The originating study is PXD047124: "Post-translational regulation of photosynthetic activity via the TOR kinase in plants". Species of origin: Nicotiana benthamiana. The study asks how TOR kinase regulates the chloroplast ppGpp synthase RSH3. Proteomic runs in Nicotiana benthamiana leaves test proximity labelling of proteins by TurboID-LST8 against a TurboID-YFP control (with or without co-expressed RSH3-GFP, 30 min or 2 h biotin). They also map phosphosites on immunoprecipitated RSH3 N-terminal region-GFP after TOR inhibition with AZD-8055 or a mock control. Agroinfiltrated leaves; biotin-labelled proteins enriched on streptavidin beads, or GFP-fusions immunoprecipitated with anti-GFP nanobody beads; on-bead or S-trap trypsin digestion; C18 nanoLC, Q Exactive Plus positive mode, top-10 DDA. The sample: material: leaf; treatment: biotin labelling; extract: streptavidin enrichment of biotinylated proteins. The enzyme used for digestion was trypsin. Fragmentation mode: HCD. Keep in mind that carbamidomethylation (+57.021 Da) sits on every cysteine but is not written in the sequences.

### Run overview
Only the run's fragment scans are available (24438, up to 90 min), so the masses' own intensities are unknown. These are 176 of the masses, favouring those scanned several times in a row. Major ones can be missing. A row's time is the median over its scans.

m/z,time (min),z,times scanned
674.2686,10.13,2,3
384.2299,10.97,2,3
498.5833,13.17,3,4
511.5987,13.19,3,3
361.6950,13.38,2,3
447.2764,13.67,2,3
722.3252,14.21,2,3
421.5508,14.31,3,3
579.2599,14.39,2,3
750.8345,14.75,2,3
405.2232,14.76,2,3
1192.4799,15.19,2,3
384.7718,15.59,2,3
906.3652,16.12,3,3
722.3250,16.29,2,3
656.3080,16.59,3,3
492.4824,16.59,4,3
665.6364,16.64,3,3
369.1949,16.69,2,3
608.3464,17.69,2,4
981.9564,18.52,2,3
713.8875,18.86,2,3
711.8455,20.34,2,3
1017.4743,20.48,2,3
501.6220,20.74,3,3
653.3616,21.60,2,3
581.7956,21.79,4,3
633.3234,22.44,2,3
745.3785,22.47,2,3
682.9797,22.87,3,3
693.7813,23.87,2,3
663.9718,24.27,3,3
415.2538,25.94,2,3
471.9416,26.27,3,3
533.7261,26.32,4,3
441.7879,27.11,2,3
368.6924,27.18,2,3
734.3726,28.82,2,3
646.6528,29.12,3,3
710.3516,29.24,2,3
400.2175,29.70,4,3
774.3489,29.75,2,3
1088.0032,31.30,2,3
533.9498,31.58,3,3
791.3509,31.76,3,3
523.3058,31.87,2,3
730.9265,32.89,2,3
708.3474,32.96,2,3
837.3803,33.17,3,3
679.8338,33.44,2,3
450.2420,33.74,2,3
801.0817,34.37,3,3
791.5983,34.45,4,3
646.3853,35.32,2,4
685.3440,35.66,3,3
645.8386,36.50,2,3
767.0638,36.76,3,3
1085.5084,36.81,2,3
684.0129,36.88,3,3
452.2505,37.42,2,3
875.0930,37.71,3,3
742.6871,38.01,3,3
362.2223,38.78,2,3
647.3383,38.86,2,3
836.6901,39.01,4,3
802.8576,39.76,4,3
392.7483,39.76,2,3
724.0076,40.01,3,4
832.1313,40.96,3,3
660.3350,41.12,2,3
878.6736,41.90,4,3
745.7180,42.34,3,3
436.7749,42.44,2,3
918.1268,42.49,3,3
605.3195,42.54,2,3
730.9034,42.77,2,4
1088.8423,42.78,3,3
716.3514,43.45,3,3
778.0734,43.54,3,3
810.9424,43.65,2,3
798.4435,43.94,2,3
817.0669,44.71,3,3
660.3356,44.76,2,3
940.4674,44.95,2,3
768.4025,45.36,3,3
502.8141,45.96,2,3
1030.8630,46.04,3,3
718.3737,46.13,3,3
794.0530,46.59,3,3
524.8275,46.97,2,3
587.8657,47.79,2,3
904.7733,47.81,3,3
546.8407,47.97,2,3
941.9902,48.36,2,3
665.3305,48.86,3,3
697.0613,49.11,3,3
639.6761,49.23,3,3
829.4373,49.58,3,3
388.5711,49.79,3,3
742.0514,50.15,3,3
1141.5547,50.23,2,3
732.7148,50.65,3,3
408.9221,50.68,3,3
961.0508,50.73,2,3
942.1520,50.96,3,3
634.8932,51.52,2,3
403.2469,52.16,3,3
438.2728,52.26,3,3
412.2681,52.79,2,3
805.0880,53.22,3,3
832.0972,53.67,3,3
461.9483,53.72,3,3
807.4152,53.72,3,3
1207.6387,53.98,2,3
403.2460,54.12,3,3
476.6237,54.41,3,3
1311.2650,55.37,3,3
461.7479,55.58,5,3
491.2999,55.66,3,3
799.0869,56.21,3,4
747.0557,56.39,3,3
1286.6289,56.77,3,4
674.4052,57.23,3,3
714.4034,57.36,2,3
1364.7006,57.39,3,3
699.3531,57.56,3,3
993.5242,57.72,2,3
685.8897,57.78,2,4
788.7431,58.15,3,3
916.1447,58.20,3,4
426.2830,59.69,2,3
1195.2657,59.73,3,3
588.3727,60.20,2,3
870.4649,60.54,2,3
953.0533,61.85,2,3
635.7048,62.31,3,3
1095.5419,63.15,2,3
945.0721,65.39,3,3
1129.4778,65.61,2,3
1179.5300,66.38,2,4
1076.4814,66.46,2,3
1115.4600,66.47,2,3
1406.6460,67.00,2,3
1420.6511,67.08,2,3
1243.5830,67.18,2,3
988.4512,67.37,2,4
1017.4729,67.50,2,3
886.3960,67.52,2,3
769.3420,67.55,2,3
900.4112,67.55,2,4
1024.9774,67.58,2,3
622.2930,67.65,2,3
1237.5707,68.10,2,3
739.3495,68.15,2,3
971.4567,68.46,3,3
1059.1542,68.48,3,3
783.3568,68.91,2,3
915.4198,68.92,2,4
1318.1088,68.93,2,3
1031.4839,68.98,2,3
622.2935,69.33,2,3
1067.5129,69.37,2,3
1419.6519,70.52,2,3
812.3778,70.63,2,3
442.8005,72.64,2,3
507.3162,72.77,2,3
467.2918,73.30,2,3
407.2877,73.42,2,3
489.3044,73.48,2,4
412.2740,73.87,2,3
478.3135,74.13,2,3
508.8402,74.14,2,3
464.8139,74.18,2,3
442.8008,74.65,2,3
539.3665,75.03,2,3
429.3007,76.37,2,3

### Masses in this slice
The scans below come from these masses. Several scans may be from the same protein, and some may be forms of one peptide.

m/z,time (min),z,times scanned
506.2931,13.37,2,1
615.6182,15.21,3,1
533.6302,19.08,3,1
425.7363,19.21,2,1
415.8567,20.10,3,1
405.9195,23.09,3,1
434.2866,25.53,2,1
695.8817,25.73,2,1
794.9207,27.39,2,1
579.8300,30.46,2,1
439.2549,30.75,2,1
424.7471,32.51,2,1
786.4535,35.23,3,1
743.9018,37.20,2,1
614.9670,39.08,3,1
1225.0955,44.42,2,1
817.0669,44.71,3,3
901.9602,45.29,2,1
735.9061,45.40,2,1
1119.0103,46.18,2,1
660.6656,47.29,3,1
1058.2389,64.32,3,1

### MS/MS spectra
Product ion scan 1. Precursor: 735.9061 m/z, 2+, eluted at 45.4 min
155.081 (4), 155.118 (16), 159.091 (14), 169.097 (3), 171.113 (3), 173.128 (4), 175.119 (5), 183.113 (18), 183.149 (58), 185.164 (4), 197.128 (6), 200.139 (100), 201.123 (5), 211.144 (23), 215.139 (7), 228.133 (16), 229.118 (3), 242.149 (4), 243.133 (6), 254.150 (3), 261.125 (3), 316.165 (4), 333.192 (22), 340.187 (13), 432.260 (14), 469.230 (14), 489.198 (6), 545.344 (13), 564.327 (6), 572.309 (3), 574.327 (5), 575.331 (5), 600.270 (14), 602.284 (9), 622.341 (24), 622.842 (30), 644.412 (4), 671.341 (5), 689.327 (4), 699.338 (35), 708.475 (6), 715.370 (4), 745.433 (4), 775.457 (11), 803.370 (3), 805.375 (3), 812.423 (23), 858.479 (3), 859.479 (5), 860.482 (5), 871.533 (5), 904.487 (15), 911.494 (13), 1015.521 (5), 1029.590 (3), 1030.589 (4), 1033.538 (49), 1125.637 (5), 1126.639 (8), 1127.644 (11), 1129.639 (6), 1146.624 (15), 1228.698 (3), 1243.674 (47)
Marked peaks: immonium W = 159.09, IP-CO internal = 183.15, a2 = 200.14, IP internal = 211.14, IE-CO internal = 215.14, b2 = 228.13, IE internal = 243.13, y2-NH3 = 316.17, y2 = 333.19, PIE internal = 340.19, y3 = 432.26, PIEE internal = 469.23, EEMV internal = 489.20, y4 = 545.34, PIEEM internal = 600.27, y10^2 = 622.34, y10^2+i = 622.84, y5 = 644.41, PIEEMV internal = 699.34, y6 = 775.46, y7 = 904.49, y8-H2O = 1015.52, y8 = 1033.54, y9 = 1146.62, y10 = 1243.67
Best candidate: NIPIEEMVIVWK [0.99]
From: Sugar carrier protein C-like (LOC104237949, A0A1U7XVK1, Nicotiana sylvestris)

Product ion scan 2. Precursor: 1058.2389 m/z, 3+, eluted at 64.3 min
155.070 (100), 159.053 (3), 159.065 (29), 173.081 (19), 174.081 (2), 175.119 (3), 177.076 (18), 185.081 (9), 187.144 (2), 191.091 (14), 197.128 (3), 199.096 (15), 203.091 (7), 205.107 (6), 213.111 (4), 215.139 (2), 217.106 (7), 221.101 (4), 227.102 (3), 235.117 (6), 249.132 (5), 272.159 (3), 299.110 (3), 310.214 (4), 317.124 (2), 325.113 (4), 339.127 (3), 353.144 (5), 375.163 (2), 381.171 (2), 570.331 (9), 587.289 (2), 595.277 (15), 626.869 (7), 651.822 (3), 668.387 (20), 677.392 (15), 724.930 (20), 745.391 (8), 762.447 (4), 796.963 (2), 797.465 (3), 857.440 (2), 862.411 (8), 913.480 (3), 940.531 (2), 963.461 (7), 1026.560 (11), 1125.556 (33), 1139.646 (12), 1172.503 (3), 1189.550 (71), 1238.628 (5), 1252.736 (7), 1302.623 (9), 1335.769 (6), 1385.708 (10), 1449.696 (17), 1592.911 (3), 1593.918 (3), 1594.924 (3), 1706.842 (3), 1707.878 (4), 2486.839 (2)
Marked peaks: y1 = 175.12, TIG internal = 272.16, y10^2 = 595.28, y11^2 = 651.82, b8 = 745.39, y7 = 862.41, b10 = 913.48, y8 = 963.46, b11 = 1026.56, y10-CH4SO = 1125.56, b12 = 1139.65, y10-NH3 = 1172.50, y10 = 1189.55, y11-CH4SO = 1238.63, b13 = 1252.74, y11 = 1302.62, b14-H2O = 1335.77, y12-CH4SO = 1385.71, y12 = 1449.70, b17-H2O = 1592.91, b17-H2O+i = 1593.92, b17-H2O+2i = 1594.92, y15 = 1706.84
Best candidate: LSLGGAM(ox)VPALIITIGSLFLPETPNSM(ox)IER [0.90]
From: Sugar carrier protein C-like (LOC104237949, A0A1U7XVK1, Nicotiana sylvestris)

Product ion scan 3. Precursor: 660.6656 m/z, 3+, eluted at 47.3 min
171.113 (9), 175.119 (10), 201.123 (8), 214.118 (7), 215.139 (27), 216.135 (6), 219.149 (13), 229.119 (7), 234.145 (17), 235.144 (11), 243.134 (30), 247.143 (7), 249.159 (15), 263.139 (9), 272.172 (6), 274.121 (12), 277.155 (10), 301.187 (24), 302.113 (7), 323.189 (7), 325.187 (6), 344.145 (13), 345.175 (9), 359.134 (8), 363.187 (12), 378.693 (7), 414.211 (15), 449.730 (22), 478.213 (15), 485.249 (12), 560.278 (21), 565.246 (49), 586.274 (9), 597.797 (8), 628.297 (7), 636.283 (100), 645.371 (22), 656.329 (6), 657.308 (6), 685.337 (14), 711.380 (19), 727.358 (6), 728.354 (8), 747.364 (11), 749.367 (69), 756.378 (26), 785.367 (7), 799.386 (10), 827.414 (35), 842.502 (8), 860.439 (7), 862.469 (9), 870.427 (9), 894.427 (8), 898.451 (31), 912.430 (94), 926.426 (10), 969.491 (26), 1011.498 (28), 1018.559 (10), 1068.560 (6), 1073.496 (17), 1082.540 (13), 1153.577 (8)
Marked peaks: VA internal = 171.11, EV-CO internal = 201.12, AAA internal = 214.12, a2 = 215.14, y2-H2O = 216.14, EV internal = 229.12, y2 = 234.15, VY-CO internal = 235.14, b2 = 243.13, YL-CO internal = 249.16, VY internal = 263.14, y5-H2O^2 = 274.12, YL internal = 277.16, VED internal = 344.15, y3-H2O = 345.18, y3 = 363.19, y4 = 478.21, y5 = 565.25, b5 = 586.27, y6 = 636.28, b6 = 685.34, y7 = 749.37, b7 = 756.38, b8 = 827.41, y8-H2O = 894.43, b9 = 898.45, y8 = 912.43, b10 = 969.49, y9 = 1011.50, b11 = 1068.56, y10 = 1082.54, y11 = 1153.58
Best candidate: LEVEDVAAAAVYLASDESK [0.99]
From: Secoisolariciresinol dehydrogenase-like (LOC104215400, A0A1U7V5P3, Nicotiana sylvestris)

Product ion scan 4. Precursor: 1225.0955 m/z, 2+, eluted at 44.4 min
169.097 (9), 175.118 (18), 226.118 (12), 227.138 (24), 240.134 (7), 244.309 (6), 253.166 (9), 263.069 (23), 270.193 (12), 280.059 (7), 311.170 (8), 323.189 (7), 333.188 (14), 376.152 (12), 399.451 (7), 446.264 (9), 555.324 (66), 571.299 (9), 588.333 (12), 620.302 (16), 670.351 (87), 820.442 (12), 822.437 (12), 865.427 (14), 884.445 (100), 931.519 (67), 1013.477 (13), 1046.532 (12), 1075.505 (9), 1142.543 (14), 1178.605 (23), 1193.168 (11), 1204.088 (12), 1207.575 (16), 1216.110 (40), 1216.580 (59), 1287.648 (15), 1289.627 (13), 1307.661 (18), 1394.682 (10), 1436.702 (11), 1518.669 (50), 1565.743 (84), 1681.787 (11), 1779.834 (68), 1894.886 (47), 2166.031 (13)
Marked peaks: y1 = 175.12, b2-NH3 = 253.17, b2 = 270.19, y3 = 333.19, b5 = 555.32, y6 = 620.30, b6 = 670.35, b8 = 884.45, y9 = 931.52, b9 = 1013.48, b10 = 1142.54, prec-NH3^2 = 1216.58, y12 = 1307.66, y13 = 1436.70, b13 = 1518.67, y14 = 1565.74, y16 = 1779.83
Best candidate: IRGIDDVDEEFNDLVVASEASR [0.99]
From: Sugar carrier protein C-like (LOC104237949, A0A1U7XVK1, Nicotiana sylvestris)

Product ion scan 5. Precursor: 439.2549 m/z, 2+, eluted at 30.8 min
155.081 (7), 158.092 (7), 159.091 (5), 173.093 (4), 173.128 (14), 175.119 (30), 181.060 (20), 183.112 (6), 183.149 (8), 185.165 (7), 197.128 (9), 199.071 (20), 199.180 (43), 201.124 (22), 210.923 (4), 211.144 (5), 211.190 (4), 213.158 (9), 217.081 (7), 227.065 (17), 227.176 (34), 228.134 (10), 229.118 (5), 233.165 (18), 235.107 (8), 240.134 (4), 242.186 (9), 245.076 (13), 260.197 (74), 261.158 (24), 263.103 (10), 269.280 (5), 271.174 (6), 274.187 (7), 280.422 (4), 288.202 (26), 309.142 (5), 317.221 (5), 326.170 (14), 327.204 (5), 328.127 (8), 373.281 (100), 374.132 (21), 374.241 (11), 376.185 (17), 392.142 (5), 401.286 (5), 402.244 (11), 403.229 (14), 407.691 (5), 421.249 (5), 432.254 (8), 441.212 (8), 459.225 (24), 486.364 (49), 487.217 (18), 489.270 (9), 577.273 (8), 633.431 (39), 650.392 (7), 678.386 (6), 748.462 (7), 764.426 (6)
Marked peaks: a2 = 217.08, b2-H2O = 227.07, y2-H2O = 242.19, b2 = 245.08, y2 = 260.20, y5^2 = 317.22, y3 = 373.28, b3-H2O = 374.13, FLL internal = 374.24, DFL internal = 376.19, b3 = 392.14, y4 = 486.36, b4-H2O = 487.22, DFLL internal = 489.27, y5 = 633.43, y6 = 748.46
Best candidate: EDFLLIK [0.85] / anything else [0.15]
From: a variant or close relative of 60S ribosomal protein L3 (LOC104234946, A0A1U7XIX1, Nicotiana sylvestris)

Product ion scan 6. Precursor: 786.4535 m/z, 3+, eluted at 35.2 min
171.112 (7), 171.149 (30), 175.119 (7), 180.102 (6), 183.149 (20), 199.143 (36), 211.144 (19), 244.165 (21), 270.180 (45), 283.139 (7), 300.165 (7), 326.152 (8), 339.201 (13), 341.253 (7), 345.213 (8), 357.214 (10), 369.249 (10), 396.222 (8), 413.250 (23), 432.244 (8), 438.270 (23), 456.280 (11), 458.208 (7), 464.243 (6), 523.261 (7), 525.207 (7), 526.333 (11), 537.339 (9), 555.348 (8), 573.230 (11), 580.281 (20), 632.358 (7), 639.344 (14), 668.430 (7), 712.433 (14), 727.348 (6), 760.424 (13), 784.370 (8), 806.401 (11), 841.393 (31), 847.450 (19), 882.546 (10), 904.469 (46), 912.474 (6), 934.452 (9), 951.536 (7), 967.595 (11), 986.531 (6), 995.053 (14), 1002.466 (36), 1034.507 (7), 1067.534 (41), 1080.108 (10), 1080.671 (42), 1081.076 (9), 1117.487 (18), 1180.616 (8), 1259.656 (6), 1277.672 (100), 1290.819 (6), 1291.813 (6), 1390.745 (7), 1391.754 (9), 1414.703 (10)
Marked peaks: VA internal = 171.11, a2 = 171.15, IP-CO internal = 183.15, b2 = 199.14, IP internal = 211.14, y2 = 244.17, b3 = 270.18, GNK internal = 300.17, a4 = 341.25, y3 = 345.21, VAVS internal = 357.21, b4 = 369.25, IGNK internal = 413.25, y4 = 432.24, b5-H2O = 438.27, b5 = 456.28, b6-H2O = 537.34, b6 = 555.35, y6 = 632.36, y13^2 = 639.34, b7 = 668.43, y8 = 760.42, y9 = 847.45, y10 = 904.47, y19^2 = 951.54, b10 = 967.60, y20-NH3^2 = 986.53, y20^2 = 995.05, y11 = 1067.53, y22^2 = 1080.11, b11 = 1080.67, y12 = 1180.62, y13-H2O = 1259.66, y13 = 1277.67, b13 = 1290.82, b13+i = 1291.81, y14 = 1390.75, y14+i = 1391.75
Best candidate: VVAVSVIGNKIPLYGSGASLSTPK [0.99]
From: Uncharacterized protein LOC104221676 (LOC104221676, A0A1U7VT65, Nicotiana sylvestris)

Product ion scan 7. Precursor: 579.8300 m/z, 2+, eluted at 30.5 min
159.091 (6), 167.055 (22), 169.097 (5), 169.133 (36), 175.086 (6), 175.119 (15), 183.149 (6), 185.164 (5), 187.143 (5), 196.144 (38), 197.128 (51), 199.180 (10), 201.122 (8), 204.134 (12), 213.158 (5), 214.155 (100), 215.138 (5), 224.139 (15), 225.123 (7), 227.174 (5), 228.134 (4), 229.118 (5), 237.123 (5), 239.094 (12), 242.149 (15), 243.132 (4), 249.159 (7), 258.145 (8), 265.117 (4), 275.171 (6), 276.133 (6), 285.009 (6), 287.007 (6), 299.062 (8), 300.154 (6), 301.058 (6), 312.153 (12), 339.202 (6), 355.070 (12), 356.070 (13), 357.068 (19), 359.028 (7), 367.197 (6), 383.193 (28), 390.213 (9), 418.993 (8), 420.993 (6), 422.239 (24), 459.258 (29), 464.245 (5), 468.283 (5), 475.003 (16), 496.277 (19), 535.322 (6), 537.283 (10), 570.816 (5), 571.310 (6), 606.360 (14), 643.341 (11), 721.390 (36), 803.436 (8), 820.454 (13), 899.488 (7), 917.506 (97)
Marked peaks: PV-CO internal = 169.13, PV internal = 197.13, a2 = 214.16, b2-H2O = 224.14, b2-NH3 = 225.12, b2 = 242.15, y2-NH3 = 258.15, y2 = 275.17, FQ internal = 276.13, DAI internal = 300.15, PVD internal = 312.15, b3 = 339.20, PVDA internal = 383.19, y3 = 422.24, y8^2 = 459.26, PVDAI internal = 496.28, y4 = 535.32, prec-NH3^2 = 571.31, y5 = 606.36, PVDAIF internal = 643.34, y6 = 721.39, y7-NH3 = 803.44, y7 = 820.45, y8 = 917.51
Best candidate: QIPVDAIFQK [0.99]
From: a variant or close relative of 60S ribosomal protein L3 (LOC104234946, A0A1U7XIX1, Nicotiana sylvestris)

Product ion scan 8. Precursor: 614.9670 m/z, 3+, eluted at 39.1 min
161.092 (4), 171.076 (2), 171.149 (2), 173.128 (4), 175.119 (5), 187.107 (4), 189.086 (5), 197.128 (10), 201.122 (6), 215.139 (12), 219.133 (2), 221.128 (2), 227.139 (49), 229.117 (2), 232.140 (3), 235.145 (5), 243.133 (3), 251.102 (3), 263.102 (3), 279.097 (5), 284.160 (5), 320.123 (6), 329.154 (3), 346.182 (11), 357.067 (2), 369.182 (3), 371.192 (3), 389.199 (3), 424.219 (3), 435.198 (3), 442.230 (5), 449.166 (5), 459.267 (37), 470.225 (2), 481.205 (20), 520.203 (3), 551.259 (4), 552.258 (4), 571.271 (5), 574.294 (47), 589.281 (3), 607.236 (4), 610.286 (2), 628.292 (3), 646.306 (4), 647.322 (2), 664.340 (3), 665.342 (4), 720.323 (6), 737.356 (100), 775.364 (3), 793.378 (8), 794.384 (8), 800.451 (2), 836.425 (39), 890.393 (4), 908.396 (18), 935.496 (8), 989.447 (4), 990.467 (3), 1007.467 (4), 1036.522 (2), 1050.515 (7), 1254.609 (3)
Marked peaks: no assignments
Best candidate: no confident match

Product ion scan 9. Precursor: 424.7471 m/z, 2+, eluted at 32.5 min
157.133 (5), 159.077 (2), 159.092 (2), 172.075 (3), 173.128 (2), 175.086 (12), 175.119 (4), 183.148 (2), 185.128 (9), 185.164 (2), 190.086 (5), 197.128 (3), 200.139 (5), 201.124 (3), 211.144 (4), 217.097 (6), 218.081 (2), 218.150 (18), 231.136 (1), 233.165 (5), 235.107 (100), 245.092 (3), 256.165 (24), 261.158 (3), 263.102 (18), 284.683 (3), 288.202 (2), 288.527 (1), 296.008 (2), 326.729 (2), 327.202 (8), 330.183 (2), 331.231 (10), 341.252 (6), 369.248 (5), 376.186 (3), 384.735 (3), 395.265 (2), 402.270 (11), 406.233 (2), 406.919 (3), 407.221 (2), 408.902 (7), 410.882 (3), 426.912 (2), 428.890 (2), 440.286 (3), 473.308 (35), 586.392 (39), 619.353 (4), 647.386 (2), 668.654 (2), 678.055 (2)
Marked peaks: LA-CO internal = 157.13, LA internal = 185.13, y2-H2O = 200.14, y2-NH3 = 201.12, y2 = 218.15, FL-CO internal = 233.17, a2 = 235.11, b2-H2O = 245.09, LAA internal = 256.17, FL internal = 261.16, b2 = 263.10, AALA internal = 327.20, y3 = 331.23, LAAL internal = 369.25, b3 = 376.19, y4 = 402.27, y5 = 473.31, y6 = 586.39
Best candidate: DFLAALAK [0.99]
From: pyruvate decarboxylase (LOC107766552, A0A1S3XMD9, Nicotiana tabacum)

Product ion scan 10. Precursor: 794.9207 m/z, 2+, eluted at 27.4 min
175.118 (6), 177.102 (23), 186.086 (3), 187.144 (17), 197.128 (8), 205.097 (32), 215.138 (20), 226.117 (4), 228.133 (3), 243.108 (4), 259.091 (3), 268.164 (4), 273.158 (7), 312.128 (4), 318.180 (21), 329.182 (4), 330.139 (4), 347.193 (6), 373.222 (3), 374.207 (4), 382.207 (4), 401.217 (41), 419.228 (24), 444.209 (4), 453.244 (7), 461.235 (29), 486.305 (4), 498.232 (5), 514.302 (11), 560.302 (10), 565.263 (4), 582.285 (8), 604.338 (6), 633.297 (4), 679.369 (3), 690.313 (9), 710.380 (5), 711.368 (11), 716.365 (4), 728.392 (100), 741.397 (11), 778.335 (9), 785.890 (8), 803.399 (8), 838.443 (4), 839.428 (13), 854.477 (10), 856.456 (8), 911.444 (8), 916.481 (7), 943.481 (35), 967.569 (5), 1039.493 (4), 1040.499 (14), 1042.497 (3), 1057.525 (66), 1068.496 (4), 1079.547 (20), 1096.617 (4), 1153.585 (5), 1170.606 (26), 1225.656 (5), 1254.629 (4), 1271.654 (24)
Marked peaks: a2 = 177.10, NA internal = 186.09, LT-CO internal = 187.14, LT-H2O internal = 197.13, b2 = 205.10, LT internal = 215.14, QP internal = 226.12, IN internal = 228.13, PAV internal = 268.16, NSQ-H2O internal = 312.13, b3 = 318.18, y3-H2O = 329.18, NSQ internal = 330.14, y3 = 347.19, PAVN internal = 382.21, b4-H2O = 401.22, b4 = 419.23, y4-NH3 = 444.21, PAVNA internal = 453.24, y4 = 461.24, b5-H2O = 514.30, y5 = 560.30, PAVNAE internal = 582.29, y7-H2O = 710.38, y7-NH3 = 711.37, b7-NH3 = 716.37, y7 = 728.39, y8-H2O = 838.44, y8-NH3 = 839.43, y8 = 856.46, y9 = 943.48, y10-NH3 = 1040.50, y10 = 1057.53, y11-NH3 = 1153.59, y11 = 1170.61, y12-NH3 = 1254.63, y12 = 1271.65
Best candidate: GFLTINSQPAVNAEK [0.99]
From: a variant or close relative of Methylenetetrahydrofolate reductase (LOC107832493, A0A1S4DQY5, Nicotiana tabacum)

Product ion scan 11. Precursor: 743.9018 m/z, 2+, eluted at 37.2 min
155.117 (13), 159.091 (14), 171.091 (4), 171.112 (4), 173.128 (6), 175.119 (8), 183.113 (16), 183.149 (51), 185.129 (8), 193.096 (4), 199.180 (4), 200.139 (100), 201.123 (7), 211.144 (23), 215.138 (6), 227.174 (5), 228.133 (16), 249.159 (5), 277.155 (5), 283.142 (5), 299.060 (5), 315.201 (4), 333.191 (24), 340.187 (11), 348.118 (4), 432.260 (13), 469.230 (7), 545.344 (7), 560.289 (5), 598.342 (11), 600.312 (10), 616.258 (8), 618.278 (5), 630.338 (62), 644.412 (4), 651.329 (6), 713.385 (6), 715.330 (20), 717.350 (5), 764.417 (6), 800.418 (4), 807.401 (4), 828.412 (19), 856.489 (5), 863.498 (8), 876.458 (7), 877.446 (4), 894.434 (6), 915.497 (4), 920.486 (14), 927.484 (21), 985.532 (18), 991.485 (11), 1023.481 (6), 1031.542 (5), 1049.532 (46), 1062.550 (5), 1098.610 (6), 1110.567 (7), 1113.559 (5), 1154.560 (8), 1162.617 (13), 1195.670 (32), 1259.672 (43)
Relative to scan 1, this peptide measures about 15.99 Da heavier. Shared peaks include scan 1's b2, y2, y3, y4 and y5. Shifted by that mass, divided by the ion's charge: that scan's y7 to 920.49, y8 to 1049.53, y9 to 1162.62, y10 to 1259.67, y10^2 to 630.34.
Marked peaks: immonium W = 159.09, IP-CO internal = 183.15, a2 = 200.14, IP internal = 211.14, b2 = 228.13, y2 = 333.19, PIE internal = 340.19, y3 = 432.26, PIEE internal = 469.23, y4 = 545.34, y10-CH4SO^2 = 598.34, y10^2 = 630.34, y5 = 644.41, PIEEM(ox)V internal = 715.33, y7-CH4SO = 856.49, y7 = 920.49, y8-CH4SO = 985.53, y8 = 1049.53, y9 = 1162.62, y10-CH4SO = 1195.67, y10 = 1259.67
Best candidate: NIPIEEM(ox)VIVWK [0.99]
From: Sugar carrier protein C-like (LOC104237949, A0A1U7XVK1, Nicotiana sylvestris)

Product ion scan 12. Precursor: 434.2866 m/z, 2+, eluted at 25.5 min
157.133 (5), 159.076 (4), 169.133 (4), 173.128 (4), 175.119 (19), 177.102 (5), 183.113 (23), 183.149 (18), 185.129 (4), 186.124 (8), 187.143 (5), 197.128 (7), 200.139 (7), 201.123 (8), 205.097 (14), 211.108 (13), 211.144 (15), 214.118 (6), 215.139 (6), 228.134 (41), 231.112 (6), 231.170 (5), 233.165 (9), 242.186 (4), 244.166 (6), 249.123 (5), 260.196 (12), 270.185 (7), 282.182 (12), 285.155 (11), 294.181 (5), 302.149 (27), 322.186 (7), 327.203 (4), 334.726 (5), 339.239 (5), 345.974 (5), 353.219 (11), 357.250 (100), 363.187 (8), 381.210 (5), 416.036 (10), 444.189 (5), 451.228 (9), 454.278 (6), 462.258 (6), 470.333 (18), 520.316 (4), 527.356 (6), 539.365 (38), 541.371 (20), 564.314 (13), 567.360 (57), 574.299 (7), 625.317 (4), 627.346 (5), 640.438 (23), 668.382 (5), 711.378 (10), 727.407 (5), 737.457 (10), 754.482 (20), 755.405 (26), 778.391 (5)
Marked peaks: a2 = 200.14, b2-NH3 = 211.11, b2 = 228.13, y2-H2O = 242.19, y2 = 260.20, AIP internal = 282.18, NVA internal = 285.16, b3 = 327.20, y3-H2O = 339.24, y3 = 357.25, b4-NH3 = 381.21, y4 = 470.33, y5 = 541.37, y6 = 640.44, y7-NH3 = 737.46, y7 = 754.48
Best candidate: LNVAIPLK [0.99]
From: Uncharacterized protein LOC104221676 (LOC104221676, A0A1U7VT65, Nicotiana sylvestris)

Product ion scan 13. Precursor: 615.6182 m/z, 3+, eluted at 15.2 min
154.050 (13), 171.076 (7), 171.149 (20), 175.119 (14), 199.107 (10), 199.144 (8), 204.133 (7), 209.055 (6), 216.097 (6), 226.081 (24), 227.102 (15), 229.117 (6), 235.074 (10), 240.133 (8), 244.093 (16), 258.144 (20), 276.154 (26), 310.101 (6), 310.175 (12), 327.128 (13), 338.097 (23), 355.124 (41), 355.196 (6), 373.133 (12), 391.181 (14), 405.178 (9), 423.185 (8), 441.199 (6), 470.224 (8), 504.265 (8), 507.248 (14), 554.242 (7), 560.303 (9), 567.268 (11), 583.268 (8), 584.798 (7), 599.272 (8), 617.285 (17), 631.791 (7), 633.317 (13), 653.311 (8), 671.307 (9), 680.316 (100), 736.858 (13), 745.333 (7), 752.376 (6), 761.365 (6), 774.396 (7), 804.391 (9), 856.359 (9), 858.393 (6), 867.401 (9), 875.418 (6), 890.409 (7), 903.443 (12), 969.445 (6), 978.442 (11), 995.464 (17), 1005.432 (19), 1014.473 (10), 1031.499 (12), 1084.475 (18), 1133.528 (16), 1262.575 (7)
Marked peaks: PE-CO internal = 199.11, a2 = 216.10, b2-H2O = 226.08, PE internal = 227.10, ID internal = 229.12, b2 = 244.09, y2-H2O = 258.14, y2 = 276.15, b3-H2O = 355.12, PEK internal = 355.20, b3 = 373.13, y3 = 391.18, PEKD internal = 470.22, y4 = 504.27, y9^2 = 567.27, b5 = 583.27, y10^2 = 631.79, y11-H2O^2 = 671.31, y11^2 = 680.32, y12^2 = 736.86, y6 = 761.37, y14^2 = 858.39, y7 = 890.41, y8 = 1005.43, b9 = 1084.48, y9 = 1133.53, y10 = 1262.58
Best candidate: ENELPEKDEQEIDEK [0.99]
From: Sucrose transport protein-like (LOC104227183, A0A1U7WK49, Nicotiana sylvestris)
Apparently also in the isolation window: SM(ox)QDVVEDYK, charge 2, m/z 615.27; its peaks: b2 = 235.07, y2 = 310.18, y4 = 554.24, y5 = 653.31, y6 = 752.38, y7 = 867.40, y8 = 995.46

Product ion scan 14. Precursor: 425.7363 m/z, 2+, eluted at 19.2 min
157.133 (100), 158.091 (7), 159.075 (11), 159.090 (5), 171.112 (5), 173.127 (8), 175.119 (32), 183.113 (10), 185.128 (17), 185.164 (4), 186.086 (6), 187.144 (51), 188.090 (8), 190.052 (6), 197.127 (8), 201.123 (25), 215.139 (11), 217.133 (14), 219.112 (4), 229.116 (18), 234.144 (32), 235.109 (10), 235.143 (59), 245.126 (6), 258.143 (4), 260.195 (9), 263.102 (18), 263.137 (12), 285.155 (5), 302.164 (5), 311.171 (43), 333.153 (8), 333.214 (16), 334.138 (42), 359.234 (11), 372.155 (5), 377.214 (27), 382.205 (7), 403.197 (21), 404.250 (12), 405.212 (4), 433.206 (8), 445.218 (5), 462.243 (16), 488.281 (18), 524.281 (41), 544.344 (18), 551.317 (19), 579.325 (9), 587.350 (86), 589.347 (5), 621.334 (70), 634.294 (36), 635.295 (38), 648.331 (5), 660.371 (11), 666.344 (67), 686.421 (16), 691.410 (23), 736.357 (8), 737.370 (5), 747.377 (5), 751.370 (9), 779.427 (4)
Marked peaks: a2 = 157.13, b2 = 185.13, y2 = 234.14, AVS internal = 258.14, y3 = 333.21, DFA internal = 334.14, y4 = 404.25, FAVS internal = 405.21, DFAV internal = 433.21, y5 = 551.32, y6-H2O = 648.33, y6 = 666.34, y7 = 779.43
Best candidate: AIDFAVSK [0.95]
From: Secoisolariciresinol dehydrogenase-like (LOC104215400, A0A1U7V5P3, Nicotiana sylvestris)

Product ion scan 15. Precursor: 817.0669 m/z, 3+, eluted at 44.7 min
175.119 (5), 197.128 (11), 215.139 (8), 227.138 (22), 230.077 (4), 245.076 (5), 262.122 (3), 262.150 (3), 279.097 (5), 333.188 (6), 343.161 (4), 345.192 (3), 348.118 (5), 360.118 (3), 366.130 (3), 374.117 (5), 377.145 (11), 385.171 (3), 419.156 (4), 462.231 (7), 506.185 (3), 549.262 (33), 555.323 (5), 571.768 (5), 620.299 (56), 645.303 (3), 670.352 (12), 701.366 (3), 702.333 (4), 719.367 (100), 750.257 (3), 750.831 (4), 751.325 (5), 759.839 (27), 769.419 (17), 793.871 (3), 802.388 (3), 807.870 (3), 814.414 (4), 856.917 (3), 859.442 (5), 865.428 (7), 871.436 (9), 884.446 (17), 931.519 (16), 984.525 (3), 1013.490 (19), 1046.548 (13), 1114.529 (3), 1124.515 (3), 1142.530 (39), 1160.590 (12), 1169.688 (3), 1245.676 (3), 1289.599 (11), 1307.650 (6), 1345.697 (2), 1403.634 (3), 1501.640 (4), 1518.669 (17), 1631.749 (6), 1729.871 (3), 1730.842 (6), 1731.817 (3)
Same neutral mass as scan 4, at another charge and at about the same time. Recurring here: that scan's b9, b10, b13, y1, y3, y6, y9 and y12.
Marked peaks: y1 = 175.12, ND internal = 230.08, DE internal = 245.08, y2 = 262.15, y3 = 333.19, NDL internal = 343.16, DEE internal = 374.12, FND internal = 377.15, y4 = 462.23, EFND internal = 506.19, y5 = 549.26, b5 = 555.32, b10^2 = 571.77, y6 = 620.30, b11^2 = 645.30, b6 = 670.35, y7 = 719.37, b13-H2O^2 = 750.83, b13-NH3^2 = 751.33, b13^2 = 759.84, b7 = 769.42, b14-NH3^2 = 807.87, b15-H2O^2 = 856.92, b8 = 884.45, y9 = 931.52, b9 = 1013.49, y10 = 1046.55, a10 = 1114.53, b10-H2O = 1124.52, b10 = 1142.53, y11 = 1160.59, b11 = 1289.60, y12 = 1307.65, b12 = 1403.63, b13-NH3 = 1501.64, b13 = 1518.67, b14 = 1631.75
Best candidate: IRGIDDVDEEFNDLVVASEASR [0.99]
From: Sugar carrier protein C-like (LOC104237949, A0A1U7XVK1, Nicotiana sylvestris)

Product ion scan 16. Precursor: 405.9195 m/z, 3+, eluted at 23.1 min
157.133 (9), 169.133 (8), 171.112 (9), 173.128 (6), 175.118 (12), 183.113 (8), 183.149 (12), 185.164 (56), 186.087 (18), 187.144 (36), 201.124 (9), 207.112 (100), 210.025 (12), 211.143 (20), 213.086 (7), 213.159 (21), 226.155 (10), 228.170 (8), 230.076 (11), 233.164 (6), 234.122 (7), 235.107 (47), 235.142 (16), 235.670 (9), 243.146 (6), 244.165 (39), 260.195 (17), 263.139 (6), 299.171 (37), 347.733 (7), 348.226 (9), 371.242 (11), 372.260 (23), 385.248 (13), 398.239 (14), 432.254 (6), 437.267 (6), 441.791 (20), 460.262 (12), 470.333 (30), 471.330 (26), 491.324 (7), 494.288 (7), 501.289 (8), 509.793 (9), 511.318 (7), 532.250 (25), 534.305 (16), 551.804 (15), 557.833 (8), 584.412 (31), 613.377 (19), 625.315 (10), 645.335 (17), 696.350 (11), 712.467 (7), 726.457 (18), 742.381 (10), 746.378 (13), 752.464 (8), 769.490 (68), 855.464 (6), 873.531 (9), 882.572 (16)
Marked peaks: a2 = 207.11, y2-H2O = 226.16, b2 = 235.11, y2 = 244.17, LGQ internal = 299.17, y6-NH3^2 = 348.23, y3 = 372.26, y7^2 = 385.25, VLGQ internal = 398.24, y8^2 = 441.79, y4 = 471.33, y9^2 = 491.32, y5 = 584.41, y6 = 712.47, y7-NH3 = 752.46, y7 = 769.49, y8 = 882.57
Best candidate: AYVLGQLVKPK [0.99]
From: Uncharacterized protein LOC104221676 (LOC104221676, A0A1U7VT65, Nicotiana sylvestris)

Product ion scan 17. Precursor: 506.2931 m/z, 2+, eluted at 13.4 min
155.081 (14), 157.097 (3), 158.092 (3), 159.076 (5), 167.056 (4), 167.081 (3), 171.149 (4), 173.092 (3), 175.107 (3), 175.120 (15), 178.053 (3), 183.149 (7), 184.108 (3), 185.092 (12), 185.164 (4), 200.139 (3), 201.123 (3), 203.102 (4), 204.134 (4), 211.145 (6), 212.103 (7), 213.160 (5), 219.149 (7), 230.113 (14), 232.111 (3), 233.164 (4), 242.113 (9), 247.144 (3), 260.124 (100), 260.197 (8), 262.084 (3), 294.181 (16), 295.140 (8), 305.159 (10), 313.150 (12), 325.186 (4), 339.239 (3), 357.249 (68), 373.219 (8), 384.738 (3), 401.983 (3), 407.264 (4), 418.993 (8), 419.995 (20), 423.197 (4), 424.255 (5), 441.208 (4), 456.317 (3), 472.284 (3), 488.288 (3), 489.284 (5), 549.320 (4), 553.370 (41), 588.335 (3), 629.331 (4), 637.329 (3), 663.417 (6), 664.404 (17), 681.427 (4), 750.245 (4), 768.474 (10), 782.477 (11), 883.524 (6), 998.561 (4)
Marked peaks: b3-H2O = 212.10, b3 = 230.11, y2 = 260.20, PVP internal = 294.18, b4-H2O = 313.15, QPV internal = 325.19, y3-H2O = 339.24, y3 = 357.25, PVPL internal = 407.26, b5-H2O = 441.21, y4 = 456.32, y5 = 553.37, b7-H2O = 637.33, y6-NH3 = 664.40, y6 = 681.43, y7 = 782.48, y8 = 883.52
Best candidate: GATTQPVPLK [0.99]
From: Uncharacterized protein LOC104221676 (LOC104221676, A0A1U7VT65, Nicotiana sylvestris)

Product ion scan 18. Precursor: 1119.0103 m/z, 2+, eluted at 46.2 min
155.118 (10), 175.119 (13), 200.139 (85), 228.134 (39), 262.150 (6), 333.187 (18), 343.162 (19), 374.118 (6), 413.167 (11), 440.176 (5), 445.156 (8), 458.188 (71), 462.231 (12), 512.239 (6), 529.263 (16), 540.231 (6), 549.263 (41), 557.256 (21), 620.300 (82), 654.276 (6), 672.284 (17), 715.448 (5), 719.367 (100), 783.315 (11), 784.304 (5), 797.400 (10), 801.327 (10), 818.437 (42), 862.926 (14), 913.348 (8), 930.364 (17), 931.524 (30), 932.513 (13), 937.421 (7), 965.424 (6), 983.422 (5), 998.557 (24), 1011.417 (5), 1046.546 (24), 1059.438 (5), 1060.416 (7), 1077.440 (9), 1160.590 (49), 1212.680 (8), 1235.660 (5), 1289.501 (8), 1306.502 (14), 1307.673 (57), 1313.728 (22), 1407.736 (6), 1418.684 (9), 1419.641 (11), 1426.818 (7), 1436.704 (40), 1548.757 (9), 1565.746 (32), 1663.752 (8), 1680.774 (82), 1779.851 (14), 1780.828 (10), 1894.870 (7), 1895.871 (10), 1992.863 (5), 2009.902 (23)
Marked peaks: no assignments
Best candidate: no reliable match

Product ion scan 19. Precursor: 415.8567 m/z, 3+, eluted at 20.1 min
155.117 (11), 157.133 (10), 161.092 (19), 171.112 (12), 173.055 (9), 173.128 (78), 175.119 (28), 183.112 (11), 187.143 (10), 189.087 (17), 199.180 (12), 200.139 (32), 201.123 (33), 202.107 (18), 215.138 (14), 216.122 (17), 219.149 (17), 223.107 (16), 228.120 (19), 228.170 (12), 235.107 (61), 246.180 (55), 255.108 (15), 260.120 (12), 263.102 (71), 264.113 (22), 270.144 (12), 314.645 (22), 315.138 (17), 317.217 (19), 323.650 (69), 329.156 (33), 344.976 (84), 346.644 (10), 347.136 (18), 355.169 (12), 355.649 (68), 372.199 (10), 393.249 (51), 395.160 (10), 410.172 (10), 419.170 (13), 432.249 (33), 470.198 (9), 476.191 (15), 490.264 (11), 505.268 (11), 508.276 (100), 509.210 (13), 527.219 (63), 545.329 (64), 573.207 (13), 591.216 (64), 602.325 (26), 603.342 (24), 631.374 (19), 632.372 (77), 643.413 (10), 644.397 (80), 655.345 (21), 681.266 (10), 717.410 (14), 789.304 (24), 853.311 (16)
Marked peaks: b2 = 173.06, y2-H2O = 228.17, y2 = 246.18, b3 = 329.16, y3 = 393.25, FDF internal = 410.17, DRM(ox) internal = 419.17, b4 = 476.19, y4-H2O = 490.26, y4 = 508.28, b5-CH4SO = 527.22, b5-H2O = 573.21, b5 = 591.22, y5 = 655.35, b7 = 853.31
Best candidate: GDRM(ox)DFDFVK [0.99]
From: Chloroplast stem-loop binding protein of 41 kDa b, chloroplastic (LOC107782473, A0A1S3Z334, Nicotiana tabacum)

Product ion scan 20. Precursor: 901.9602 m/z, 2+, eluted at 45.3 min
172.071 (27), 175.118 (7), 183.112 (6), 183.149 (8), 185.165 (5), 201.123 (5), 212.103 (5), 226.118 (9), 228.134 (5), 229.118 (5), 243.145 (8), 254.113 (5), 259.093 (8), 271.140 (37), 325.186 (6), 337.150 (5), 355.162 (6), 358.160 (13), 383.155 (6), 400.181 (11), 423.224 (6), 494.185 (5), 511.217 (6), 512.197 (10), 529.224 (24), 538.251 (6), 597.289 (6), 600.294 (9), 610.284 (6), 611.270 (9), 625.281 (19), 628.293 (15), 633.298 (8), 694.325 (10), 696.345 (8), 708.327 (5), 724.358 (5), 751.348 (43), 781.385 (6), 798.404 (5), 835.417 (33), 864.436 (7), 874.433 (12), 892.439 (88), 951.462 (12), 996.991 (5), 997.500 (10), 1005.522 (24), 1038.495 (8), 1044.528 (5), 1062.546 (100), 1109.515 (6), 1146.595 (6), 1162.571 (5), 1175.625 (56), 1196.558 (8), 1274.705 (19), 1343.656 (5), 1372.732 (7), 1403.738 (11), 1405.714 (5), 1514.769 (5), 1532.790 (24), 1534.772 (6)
Marked peaks: b2 = 172.07, LS-H2O internal = 183.11, LS internal = 201.12, GLG internal = 228.13, VE internal = 229.12, a3 = 243.15, b3-NH3 = 254.11, EE internal = 259.09, b3 = 271.14, GLGP internal = 325.19, VEE internal = 358.16, b4-NH3 = 383.16, b4 = 400.18, y3 = 423.22, b5-H2O = 511.22, b5-NH3 = 512.20, b5 = 529.22, y4 = 538.25, a6 = 600.29, b6-H2O = 610.28, b6-NH3 = 611.27, y5 = 625.28, b6 = 628.29, b8 = 798.40, y7 = 835.42, y8-H2O = 874.43, y8 = 892.44, y9 = 1005.52, y10-H2O = 1044.53, y10 = 1062.55, y11 = 1175.63, y12 = 1274.71, y13 = 1403.74, y14-H2O = 1514.77, y14 = 1532.79
Best candidate: NGVEEVLGLGPLSDFEK [0.99]
From: Malate dehydrogenase (LOC104212592, A0A1U7VD24, Nicotiana sylvestris)

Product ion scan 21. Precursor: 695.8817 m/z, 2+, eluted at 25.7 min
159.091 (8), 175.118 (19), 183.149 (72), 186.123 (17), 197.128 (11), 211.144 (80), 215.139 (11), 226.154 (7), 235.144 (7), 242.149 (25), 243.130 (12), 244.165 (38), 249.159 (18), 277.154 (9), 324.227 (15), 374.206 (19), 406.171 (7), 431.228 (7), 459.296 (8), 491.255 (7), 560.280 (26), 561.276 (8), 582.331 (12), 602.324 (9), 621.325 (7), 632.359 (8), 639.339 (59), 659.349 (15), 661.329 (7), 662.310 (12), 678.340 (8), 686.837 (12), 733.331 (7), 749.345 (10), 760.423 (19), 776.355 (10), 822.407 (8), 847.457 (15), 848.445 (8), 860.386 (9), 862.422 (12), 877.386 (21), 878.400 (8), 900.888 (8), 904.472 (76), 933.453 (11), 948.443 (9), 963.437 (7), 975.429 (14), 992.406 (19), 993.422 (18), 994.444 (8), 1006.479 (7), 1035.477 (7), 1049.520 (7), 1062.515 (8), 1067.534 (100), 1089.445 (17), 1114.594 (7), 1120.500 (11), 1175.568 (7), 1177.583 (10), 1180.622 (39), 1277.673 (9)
Relative to scan 6, the neutral mass is about 966.59 Da lighter. The peaks in common include scan 6's y6, y8, y9, y10, y11, y12, y13 and y13^2. Moved by the same mass: scan 6's b13 to 324.23 (b3 here).
Marked peaks: a2 = 183.15, b2 = 211.14, y2-H2O = 226.15, y2 = 244.17, LY-CO internal = 249.16, LY internal = 277.15, b3 = 324.23, PLY internal = 374.21, PLYG internal = 431.23, y6 = 632.36, y13^2 = 639.34, y8 = 760.42, y9 = 847.46, y10 = 904.47, y11-H2O = 1049.52, y11 = 1067.53, y12 = 1180.62, y13 = 1277.67
Best candidate: IPLYGSGASLSTPK [0.99]
From: Uncharacterized protein LOC104221676 (LOC104221676, A0A1U7VT65, Nicotiana sylvestris)

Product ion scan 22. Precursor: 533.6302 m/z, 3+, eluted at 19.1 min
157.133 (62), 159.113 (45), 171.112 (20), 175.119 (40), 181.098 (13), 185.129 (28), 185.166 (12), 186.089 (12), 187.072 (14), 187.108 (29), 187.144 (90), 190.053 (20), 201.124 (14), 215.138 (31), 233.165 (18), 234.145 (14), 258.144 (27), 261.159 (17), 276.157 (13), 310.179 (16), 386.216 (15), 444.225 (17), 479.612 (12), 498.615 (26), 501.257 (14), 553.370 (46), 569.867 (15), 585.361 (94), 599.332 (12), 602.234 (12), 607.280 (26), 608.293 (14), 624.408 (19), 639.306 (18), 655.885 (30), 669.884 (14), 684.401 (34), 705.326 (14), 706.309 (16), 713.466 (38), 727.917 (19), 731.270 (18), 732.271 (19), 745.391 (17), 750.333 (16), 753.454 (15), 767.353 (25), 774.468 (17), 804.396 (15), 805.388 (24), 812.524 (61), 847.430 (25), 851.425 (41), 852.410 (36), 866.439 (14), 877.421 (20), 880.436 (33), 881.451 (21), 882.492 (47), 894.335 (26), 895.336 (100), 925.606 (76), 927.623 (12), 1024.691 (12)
Marked peaks: y2-H2O = 258.14, y2 = 276.16, y10^2 = 569.87, y5 = 585.36, y12^2 = 655.89, y13^2 = 684.40, y6 = 713.47, y14^2 = 727.92, y7 = 812.52, y8 = 925.61, y9 = 1024.69
Best candidate: SGSGGDNVIVKPLVEK [0.99]
From: Acetyl-CoA carboxylase 1-like (LOC104211137, A0A1U7V9F9, Nicotiana sylvestris)

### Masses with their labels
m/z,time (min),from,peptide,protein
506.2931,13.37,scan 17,GATTQPVPLK,Uncharacterized protein LOC104221676 (A0A1U7VT65)
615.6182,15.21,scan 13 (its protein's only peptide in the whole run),ENELPEKDEQEIDEK,Sucrose transport protein-like (A0A1U7WK49) (rests on one peptide)
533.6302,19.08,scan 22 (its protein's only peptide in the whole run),SGSGGDNVIVKPLVEK,Acetyl-CoA carboxylase 1-like (A0A1U7V9F9) (rests on one peptide)
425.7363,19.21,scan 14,AIDFAVSK,Secoisolariciresinol dehydrogenase-like (A0A1U7V5P3)
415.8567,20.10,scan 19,GDRM(ox)DFDFVK,"Chloroplast stem-loop binding protein of 41 kDa b, chloroplastic (A0A1S3Z334)"
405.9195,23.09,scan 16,AYVLGQLVKPK,Uncharacterized protein LOC104221676 (A0A1U7VT65)
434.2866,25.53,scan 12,LNVAIPLK,Uncharacterized protein LOC104221676 (A0A1U7VT65)
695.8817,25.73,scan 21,IPLYGSGASLSTPK,Uncharacterized protein LOC104221676 (A0A1U7VT65)
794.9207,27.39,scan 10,GFLTINSQPAVNAEK,a variant or close relative of Methylenetetrahydrofolate reductase (A0A1S4DQY5)
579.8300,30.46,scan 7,QIPVDAIFQK,a variant or close relative of 60S ribosomal protein L3 (A0A1U7XIX1)
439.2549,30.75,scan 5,EDFLLIK,a variant or close relative of 60S ribosomal protein L3 (A0A1U7XIX1)
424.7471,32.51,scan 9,DFLAALAK,pyruvate decarboxylase (A0A1S3XMD9)
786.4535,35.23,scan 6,VVAVSVIGNKIPLYGSGASLSTPK,Uncharacterized protein LOC104221676 (A0A1U7VT65)
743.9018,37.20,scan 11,NIPIEEM(ox)VIVWK,Sugar carrier protein C-like (A0A1U7XVK1)
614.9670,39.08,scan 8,unassigned,-
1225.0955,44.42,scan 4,IRGIDDVDEEFNDLVVASEASR,Sugar carrier protein C-like (A0A1U7XVK1)
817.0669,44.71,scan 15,IRGIDDVDEEFNDLVVASEASR,Sugar carrier protein C-like (A0A1U7XVK1)
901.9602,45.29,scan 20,NGVEEVLGLGPLSDFEK,Malate dehydrogenase (A0A1U7VD24)
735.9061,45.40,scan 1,NIPIEEMVIVWK,Sugar carrier protein C-like (A0A1U7XVK1)
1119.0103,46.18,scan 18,unassigned,-
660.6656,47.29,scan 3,LEVEDVAAAAVYLASDESK,Secoisolariciresinol dehydrogenase-like (A0A1U7V5P3)
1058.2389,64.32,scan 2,LSLGGAM(ox)VPALIITIGSLFLPETPNSM(ox)IER,Sugar carrier protein C-like (A0A1U7XVK1)

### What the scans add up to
- Scans 1, 2, 4, 11 and 15: 3 peptides of Sugar carrier protein C-like (LOC104237949, A0A1U7XVK1, Nicotiana sylvestris). These scans cover residues 201-230, 243-264 and 477-488 of its 523 residues.
- Scans 3 and 14: 2 peptides of Secoisolariciresinol dehydrogenase-like (LOC104215400, A0A1U7V5P3, Nicotiana sylvestris). These scans cover residues 82-89 and 231-249 of its 280 residues.
- Scans 5 and 7: 2 peptides of 60S ribosomal protein L3 (LOC104234946, A0A1U7XIX1, Nicotiana sylvestris) or of its close relatives.
- Scans 6, 12, 16, 17 and 21: 5 peptides of Uncharacterized protein LOC104221676 (LOC104221676, A0A1U7VT65, Nicotiana sylvestris). These scans cover residues 241-274, 283-293 and 309-316 of its 321 residues.